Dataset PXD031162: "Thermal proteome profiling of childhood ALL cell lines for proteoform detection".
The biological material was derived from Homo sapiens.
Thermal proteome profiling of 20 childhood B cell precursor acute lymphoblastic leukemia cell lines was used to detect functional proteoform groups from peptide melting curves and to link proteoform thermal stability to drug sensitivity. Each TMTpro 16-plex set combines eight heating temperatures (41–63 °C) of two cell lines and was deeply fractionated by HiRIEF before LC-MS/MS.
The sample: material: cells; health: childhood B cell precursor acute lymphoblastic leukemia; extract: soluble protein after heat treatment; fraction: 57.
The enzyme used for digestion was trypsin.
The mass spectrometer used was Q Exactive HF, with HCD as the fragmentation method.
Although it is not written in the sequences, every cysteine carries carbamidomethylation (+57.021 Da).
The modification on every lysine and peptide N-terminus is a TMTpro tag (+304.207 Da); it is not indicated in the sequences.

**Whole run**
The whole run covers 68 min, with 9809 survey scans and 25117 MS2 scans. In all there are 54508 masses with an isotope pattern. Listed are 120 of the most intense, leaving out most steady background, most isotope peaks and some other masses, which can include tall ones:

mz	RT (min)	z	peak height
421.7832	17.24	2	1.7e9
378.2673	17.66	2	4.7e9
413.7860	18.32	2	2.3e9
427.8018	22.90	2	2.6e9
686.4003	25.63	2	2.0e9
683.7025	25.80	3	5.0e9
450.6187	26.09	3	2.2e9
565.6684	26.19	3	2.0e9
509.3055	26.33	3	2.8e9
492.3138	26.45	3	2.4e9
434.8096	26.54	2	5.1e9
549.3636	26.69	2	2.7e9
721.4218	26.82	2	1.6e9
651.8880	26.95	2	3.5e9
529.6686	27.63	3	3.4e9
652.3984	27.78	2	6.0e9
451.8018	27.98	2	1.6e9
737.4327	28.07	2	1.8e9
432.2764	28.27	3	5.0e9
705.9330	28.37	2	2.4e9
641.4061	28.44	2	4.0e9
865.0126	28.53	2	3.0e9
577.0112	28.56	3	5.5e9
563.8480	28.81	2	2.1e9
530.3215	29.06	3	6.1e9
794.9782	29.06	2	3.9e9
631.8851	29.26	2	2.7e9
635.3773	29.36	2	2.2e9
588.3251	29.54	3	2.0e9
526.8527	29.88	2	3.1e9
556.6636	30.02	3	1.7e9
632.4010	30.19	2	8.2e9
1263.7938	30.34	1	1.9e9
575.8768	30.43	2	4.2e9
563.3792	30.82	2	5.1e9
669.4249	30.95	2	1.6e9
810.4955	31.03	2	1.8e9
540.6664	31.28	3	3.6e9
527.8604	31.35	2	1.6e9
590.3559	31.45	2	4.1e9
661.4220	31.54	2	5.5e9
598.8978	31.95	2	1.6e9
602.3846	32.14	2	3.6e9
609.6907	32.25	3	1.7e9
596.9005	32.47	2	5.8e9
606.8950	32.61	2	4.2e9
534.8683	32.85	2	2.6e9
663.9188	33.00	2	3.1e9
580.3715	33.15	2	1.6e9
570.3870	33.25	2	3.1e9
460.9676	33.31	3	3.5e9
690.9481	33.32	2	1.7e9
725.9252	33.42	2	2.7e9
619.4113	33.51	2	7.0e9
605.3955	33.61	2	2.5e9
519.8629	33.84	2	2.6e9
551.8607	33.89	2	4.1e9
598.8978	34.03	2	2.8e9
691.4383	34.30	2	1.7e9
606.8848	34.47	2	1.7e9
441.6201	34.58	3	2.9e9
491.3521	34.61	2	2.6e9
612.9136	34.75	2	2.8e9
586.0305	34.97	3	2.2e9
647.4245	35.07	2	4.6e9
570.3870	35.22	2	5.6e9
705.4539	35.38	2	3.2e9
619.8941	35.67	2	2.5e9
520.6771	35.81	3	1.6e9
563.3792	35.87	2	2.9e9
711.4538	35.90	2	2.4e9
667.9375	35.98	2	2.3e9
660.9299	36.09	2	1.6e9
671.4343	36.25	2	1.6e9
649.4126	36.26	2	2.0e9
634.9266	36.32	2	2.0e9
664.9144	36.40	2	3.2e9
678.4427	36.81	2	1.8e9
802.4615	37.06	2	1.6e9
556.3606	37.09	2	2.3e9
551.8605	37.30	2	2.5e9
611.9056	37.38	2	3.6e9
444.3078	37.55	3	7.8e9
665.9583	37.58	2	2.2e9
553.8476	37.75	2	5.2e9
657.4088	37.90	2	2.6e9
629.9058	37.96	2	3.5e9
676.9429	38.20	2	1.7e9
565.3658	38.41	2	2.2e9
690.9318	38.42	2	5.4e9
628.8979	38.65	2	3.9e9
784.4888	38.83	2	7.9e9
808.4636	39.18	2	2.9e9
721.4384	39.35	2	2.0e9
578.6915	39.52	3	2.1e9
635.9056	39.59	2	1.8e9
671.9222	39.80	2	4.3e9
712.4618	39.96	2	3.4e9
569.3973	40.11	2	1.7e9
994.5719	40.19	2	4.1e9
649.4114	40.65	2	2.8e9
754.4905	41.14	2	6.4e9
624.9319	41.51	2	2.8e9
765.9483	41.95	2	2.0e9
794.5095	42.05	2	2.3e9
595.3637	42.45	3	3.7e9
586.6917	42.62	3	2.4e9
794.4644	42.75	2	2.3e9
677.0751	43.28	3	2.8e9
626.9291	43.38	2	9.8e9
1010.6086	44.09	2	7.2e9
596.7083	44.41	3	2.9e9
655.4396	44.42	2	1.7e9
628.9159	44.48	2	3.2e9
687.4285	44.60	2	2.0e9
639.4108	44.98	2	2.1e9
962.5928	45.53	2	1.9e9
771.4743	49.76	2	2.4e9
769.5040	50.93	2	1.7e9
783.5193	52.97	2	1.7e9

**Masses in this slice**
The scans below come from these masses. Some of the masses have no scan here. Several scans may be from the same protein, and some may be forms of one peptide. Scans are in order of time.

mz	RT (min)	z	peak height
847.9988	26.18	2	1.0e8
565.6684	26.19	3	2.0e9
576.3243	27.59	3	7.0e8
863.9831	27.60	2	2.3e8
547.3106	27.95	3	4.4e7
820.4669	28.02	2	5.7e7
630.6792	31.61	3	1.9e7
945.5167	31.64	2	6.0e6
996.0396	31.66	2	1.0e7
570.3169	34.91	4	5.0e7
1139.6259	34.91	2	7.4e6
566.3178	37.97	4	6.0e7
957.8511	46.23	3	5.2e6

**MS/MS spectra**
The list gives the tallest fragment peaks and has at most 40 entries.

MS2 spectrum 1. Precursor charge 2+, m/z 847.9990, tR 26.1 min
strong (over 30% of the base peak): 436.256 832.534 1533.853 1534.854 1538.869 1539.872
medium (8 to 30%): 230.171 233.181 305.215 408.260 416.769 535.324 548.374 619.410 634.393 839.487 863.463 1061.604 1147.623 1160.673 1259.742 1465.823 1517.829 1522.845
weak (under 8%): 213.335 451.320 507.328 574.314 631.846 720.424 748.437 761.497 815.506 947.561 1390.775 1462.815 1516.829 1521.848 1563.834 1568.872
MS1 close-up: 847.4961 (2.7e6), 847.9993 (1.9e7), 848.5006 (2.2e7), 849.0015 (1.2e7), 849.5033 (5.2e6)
Ion assignments: 305.215: whole tag | 408.260: a1 | 416.769: y5^2 | 436.256: b1 | 451.320: y1 | 507.328: a2 | 535.324: b2 | 548.374: y2 | 574.314: b8^2 | 634.393: b3 | 748.437: b4 | 761.497: y4 | 815.506: y5-17 | 832.534: y5 | 839.487: precursor-17^2 | 863.463: b5 | 947.561: y6 | 1061.604: y7 | 1147.623: b8 | 1160.673: y8 | 1259.742: y9
Plausible peptides:
#1 MVVNDAGRPK (0.99)
Protein: Heat shock cognate 71 kDa protein (HSPA8, P11142)

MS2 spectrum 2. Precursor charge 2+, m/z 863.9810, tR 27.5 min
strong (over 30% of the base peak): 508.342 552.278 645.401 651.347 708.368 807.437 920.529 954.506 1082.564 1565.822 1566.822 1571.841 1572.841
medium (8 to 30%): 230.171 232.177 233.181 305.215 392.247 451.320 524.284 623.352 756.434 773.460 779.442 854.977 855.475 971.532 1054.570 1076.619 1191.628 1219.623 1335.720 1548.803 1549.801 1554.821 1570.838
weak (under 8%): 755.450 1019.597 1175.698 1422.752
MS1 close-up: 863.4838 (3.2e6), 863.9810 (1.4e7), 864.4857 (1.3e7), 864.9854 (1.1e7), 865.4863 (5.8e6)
Ion assignments: 305.215: whole tag | 392.247: b1 | 451.320: y1 | 508.342: y2 | 524.284: a2 | 552.278: b2 | 623.352: a3 | 645.401: y3 | 651.347: b3 | 708.368: b4 | 755.450: y4-18 | 756.434: y4-17 | 773.460: y4 | 779.442: a5 | 807.437: b5 | 854.977: precursor-18^2 | 855.475: precursor-17^2 | 920.529: y5 | 954.506: b6 | 1019.597: y6 | 1054.570: a7 | 1076.619: y7 | 1082.564: b7 | 1191.628: a8 | 1219.623: b8 | 1335.720: y9
Plausible peptides:
#1 SCVGVFQHGK (0.99)
Protein: Heat shock cognate 71 kDa protein (HSPA8, P11142) (or a close relative)

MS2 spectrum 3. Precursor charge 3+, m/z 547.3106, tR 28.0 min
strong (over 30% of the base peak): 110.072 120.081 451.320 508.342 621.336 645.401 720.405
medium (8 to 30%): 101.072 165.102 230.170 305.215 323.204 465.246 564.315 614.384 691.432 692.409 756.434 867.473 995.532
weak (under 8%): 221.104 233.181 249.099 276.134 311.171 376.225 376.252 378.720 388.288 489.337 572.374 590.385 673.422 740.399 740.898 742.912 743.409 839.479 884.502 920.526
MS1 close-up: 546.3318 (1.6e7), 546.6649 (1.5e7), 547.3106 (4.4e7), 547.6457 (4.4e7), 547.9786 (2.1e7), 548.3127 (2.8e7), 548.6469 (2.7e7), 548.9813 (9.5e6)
Compared with scan 2, this peptide measures about 87.04 Da lighter. The peaks in common include scan 2's y1, y2, y3 and y5. Moved by the same mass: that scan's b2 to 465.246 (b1 here), b3 to 564.315 (b2 here), b4 to 621.336 (b3 here), b5 to 720.405 (b4 here), b6 to 867.473 (b5 here).
Ion assignments: 101.072: Imm-Q | 110.072: Imm-H | 120.081: Imm-F | 276.134: internal FQ | 305.215: whole tag | 323.204: y3^2 | 378.720: y4-17^2 | 451.320: y1 | 465.246: b1 | 508.342: y2 | 564.315: b2 | 621.336: b3 | 645.401: y3 | 692.409: a4 | 720.405: b4 | 756.434: y4-17 | 839.479: a5 | 867.473: b5 | 920.526: y5 | 995.532: b6
Plausible peptides:
#1 CVGVFQHGK (0.90)
Protein: Heat shock cognate 71 kDa protein (HSPA8, P11142) (or a close relative)

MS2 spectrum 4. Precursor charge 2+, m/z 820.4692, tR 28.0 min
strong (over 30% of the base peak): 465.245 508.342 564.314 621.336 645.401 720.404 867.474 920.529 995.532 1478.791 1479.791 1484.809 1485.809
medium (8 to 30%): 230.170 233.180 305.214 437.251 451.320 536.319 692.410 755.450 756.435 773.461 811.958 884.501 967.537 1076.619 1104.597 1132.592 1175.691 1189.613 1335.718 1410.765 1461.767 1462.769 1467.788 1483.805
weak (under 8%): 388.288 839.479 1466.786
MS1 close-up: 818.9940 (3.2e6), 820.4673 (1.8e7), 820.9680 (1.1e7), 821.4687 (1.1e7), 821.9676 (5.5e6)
Same neutral mass as scan 3, at another charge and at about the same time. Shared peaks include scan 3's b3, b4, b5, b6, y1, y2, y3 and y5.
Ion assignments: 305.214: whole tag | 437.251: a1 | 451.320: y1 | 465.245: b1 | 508.342: y2 | 536.319: a2 | 564.314: b2 | 621.336: b3 | 645.401: y3 | 692.410: a4 | 720.404: b4 | 755.450: y4-18 | 756.435: y4-17 | 773.461: y4 | 811.958: precursor-17^2 | 839.479: a5 | 867.474: b5 | 920.529: y5 | 967.537: a6 | 995.532: b6 | 1076.619: y7 | 1104.597: a7 | 1132.592: b7 | 1175.691: y8 | 1189.613: b8
Plausible peptides:
#1 CVGVFQHGK (0.99)
Protein: Heat shock cognate 71 kDa protein (HSPA8, P11142) (or a close relative)

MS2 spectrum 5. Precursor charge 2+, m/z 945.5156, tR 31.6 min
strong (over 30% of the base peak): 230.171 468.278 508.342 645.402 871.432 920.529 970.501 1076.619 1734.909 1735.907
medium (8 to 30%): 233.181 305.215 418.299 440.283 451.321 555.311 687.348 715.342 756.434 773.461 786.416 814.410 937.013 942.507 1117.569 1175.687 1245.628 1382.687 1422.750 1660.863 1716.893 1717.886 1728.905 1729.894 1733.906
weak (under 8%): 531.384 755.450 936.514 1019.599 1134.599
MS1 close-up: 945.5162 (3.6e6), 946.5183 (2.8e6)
Relative to scan 2, the neutral mass is about 163.07 Da heavier. Recurring here: that scan's y1, y2, y3, y4, y5, y6 and y7. Moved by the same mass: scan 2's b1 to 555.311 (b2 here), b2 to 715.342 (b3 here), b3 to 814.410 (b4 here), b4 to 871.432 (b5 here), b5 to 970.501 (b6 here).
Ion assignments: 305.215: whole tag | 440.283: a1 | 451.321: y1 | 468.278: b1 | 508.342: y2 | 555.311: b2 | 645.402: y3 | 687.348: a3 | 715.342: b3 | 755.450: y4-18 | 756.434: y4-17 | 773.461: y4 | 786.416: a4 | 814.410: b4 | 871.432: b5 | 920.529: y5 | 936.514: precursor-18^2 | 937.013: precursor-18^2 iso1 | 942.507: a6 | 970.501: b6 | 1019.599: y6 | 1076.619: y7 | 1117.569: b7 | 1175.687: y8 | 1245.628: b8 | 1382.687: b9 | 1422.750: y10
Plausible peptides:
#1 YSCVGVFQHGK (0.99)
Protein: Heat shock cognate 71 kDa protein (HSPA8, P11142) (or a close relative)

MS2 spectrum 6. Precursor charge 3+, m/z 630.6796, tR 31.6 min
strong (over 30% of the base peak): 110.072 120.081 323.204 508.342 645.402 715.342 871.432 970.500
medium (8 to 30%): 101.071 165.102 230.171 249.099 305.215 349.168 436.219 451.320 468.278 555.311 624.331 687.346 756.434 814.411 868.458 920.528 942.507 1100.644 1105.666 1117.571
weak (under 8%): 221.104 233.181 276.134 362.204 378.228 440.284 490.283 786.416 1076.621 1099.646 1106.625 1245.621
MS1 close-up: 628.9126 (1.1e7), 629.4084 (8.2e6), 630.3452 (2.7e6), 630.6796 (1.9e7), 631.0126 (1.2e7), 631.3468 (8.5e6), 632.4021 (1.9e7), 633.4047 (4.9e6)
The same neutral mass as scan 5, in a different charge state and at about the same time. Shared peaks include scan 5's b6, b7, b8, y1, y2, y3, y5 and y7.
Ion assignments: 101.071: Imm-Q | 110.072: Imm-H | 120.081: Imm-F | 276.134: internal FQ | 305.215: whole tag | 323.204: y3^2 | 440.284: a1 | 451.320: y1 | 468.278: b1 | 508.342: y2 | 555.311: b2 | 645.402: y3 | 687.346: a3 | 715.342: b3 | 756.434: y4-17 | 786.416: a4 | 814.411: b4 | 871.432: b5 | 920.528: y5 | 942.507: a6 | 970.500: b6 | 1076.621: y7 | 1117.571: b7 | 1245.621: b8
Plausible peptides:
#1 YSCVGVFQHGK (0.99)
Protein: Heat shock cognate 71 kDa protein (HSPA8, P11142) (or a close relative)

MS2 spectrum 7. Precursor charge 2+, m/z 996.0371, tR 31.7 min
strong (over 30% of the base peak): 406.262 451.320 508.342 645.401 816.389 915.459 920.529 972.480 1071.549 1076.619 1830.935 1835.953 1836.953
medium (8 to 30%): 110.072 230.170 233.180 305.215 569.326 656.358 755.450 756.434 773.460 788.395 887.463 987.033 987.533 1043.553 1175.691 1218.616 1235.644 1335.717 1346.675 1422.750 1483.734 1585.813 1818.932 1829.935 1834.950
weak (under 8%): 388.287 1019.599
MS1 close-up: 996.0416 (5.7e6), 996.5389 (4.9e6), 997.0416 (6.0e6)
Compared with scan 6, the neutral mass is about 101.04 Da heavier. Recurring here: scan 6's y1, y2, y3, y5 and y7. Moved by the same mass: that scan's b1 to 569.326 (b2 here), b2 to 656.358 (b3 here), b3 to 816.389 (b4 here), b4 to 915.459 (b5 here), b5 to 972.480 (b6 here).
Ion assignments: 110.072: Imm-H | 305.215: whole tag | 406.262: b1 | 451.320: y1 | 508.342: y2 | 569.326: b2 | 645.401: y3 | 656.358: b3 | 755.450: y4-18 | 756.434: y4-17 | 773.460: y4 | 788.395: a4 | 816.389: b4 | 887.463: a5 | 915.459: b5 | 920.529: y5 | 972.480: b6 | 987.033: precursor-18^2 | 987.533: precursor-17^2 | 1019.599: y6 | 1043.553: a7 | 1071.549: b7 | 1076.619: y7 | 1175.691: y8 | 1218.616: b8 | 1335.717: y9 | 1346.675: b9 | 1422.750: y10 | 1483.734: b10 | 1585.813: y11
Plausible peptides:
#1 TYSCVGVFQHGK (0.99)
Protein: Heat shock cognate 71 kDa protein (HSPA8, P11142) (or a close relative)

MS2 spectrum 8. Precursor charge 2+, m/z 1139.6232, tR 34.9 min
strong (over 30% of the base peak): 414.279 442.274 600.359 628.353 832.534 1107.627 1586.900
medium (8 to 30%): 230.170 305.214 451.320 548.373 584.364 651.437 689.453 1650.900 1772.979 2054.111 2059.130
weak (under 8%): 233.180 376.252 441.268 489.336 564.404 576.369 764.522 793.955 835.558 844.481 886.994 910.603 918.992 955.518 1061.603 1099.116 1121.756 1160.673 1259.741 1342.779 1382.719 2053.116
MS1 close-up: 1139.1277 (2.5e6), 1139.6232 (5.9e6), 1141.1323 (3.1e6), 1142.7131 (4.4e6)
Against scan 1, this peptide measures about 583.25 Da heavier. The peaks in common include scan 1's y1, y2, y5, y7, y8 and y9.
Ion assignments: 305.214: whole tag | 414.279: a1 | 442.274: b1 | 451.320: y1 | 548.373: y2 | 600.359: a2 | 628.353: b2 | 832.534: y5 | 886.994: y13-64^2 | 918.992: y13^2 | 955.518: b5-64 | 1061.603: y7 | 1107.627: precursor-64^2 | 1160.673: y8 | 1259.741: y9 | 1342.779: y10-64 | 1382.719: b9-64 | 1586.900: y12-64 | 1650.900: y12 | 1772.979: y13-64
Plausible peptides:
#1 HWPFM[+15.9949]VVNDAGRPK (0.99)
Protein: Heat shock cognate 71 kDa protein (HSPA8, P11142)

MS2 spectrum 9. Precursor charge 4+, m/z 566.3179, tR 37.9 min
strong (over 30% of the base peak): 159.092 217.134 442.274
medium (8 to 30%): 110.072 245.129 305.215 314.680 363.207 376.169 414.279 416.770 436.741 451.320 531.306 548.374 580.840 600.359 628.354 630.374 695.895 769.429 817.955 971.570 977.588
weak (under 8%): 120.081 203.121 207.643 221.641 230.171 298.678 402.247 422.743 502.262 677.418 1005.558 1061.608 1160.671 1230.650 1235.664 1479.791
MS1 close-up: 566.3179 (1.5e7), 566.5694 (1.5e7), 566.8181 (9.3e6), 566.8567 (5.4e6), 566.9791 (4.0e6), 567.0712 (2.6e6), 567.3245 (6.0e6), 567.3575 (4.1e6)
Compared with scan 8, this peptide measures about 15.99 Da lighter. Recurring here: scan 8's b1, b2, y1, y2, y7 and y8.
Ion assignments: 110.072: Imm-H | 120.081: Imm-F | 159.092: Imm-W | 217.134: internal PF-28 | 221.641: b1^2 | 245.129: internal PF | 305.215: whole tag | 314.680: b2^2 | 363.207: b3^2 | 376.169: internal PFM | 414.279: a1 | 416.770: y5^2 | 436.741: b4^2 | 442.274: b1 | 451.320: y1 | 502.262: b5^2 | 531.306: y7^2 | 548.374: y2 | 580.840: y8^2 | 600.359: a2 | 628.354: b2 | 630.374: y9^2 | 695.895: y10^2 | 769.429: y11^2 | 817.955: y12^2 | 1061.608: y7 | 1160.671: y8
Plausible peptides:
#1 HWPFMVVNDAGRPK (0.99)
Protein: Heat shock cognate 71 kDa protein (HSPA8, P11142)

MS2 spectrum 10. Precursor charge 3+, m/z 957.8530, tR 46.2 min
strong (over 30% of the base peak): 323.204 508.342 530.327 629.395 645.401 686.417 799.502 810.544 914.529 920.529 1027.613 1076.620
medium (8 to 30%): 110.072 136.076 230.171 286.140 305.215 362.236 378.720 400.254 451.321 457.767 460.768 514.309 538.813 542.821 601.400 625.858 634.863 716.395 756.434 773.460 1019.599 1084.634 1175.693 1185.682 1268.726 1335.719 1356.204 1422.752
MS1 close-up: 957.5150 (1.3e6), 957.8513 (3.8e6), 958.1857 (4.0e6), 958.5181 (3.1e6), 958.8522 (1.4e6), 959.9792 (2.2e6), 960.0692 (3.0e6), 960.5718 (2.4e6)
Compared with scan 7, this peptide measures about 880.48 Da heavier. The peaks in common include scan 7's y3, y4, y5, y6, y7, y8, y9 and y10.
Ion assignments: 110.072: Imm-H | 136.076: Imm-Y | 286.140: internal GID | 305.215: whole tag | 323.204: y3^2 | 362.236: b1 | 378.720: y4-17^2 | 451.321: y1 | 460.768: y5^2 | 508.342: y2 | 530.327: b3 | 538.813: y7^2 | 601.400: a4 | 629.395: b4 | 645.401: y3 | 686.417: b5 | 756.434: y4-17 | 773.460: y4 | 799.502: b6 | 914.529: b7 | 920.529: y5 | 1019.599: y6 | 1027.613: b8 | 1076.620: y7 | 1084.634: b9 | 1175.693: y8 | 1185.682: b10 | 1268.726: b11-18 | 1335.719: y9 | 1422.752: y10
Plausible peptides:
#1 GPAVGIDLGTTYSCVGVFQHGK (0.99)
Protein: Heat shock cognate 71 kDa protein (HSPA8, P11142)

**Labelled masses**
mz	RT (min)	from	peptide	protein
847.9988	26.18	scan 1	MVVNDAGRPK	HSPA8
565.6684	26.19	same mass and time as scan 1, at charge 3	MVVNDAGRPK	HSPA8
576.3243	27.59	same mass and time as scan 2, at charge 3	SCVGVFQHGK	HSPA8 (or a close relative)
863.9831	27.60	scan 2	SCVGVFQHGK	HSPA8 (or a close relative)
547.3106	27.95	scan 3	CVGVFQHGK	HSPA8 (or a close relative)
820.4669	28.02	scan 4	CVGVFQHGK	HSPA8 (or a close relative)
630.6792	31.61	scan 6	YSCVGVFQHGK	HSPA8 (or a close relative)
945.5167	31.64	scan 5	YSCVGVFQHGK	HSPA8 (or a close relative)
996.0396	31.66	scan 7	TYSCVGVFQHGK	HSPA8 (or a close relative)
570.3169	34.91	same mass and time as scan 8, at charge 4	HWPFM[+15.9949]VVNDAGRPK	HSPA8
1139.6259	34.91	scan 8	HWPFM[+15.9949]VVNDAGRPK	HSPA8
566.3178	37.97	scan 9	HWPFMVVNDAGRPK	HSPA8
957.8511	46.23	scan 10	GPAVGIDLGTTYSCVGVFQHGK	HSPA8

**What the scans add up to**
- Scans 1, 2, 3, 4, 5, 6, 7, 8, 9 and 10: 7 peptides of Heat shock cognate 71 kDa protein (HSPA8, P11142). These scans cover residues 4-25 and 89-102 of its 646 residues. 4 of the peptides could also come from a close relative.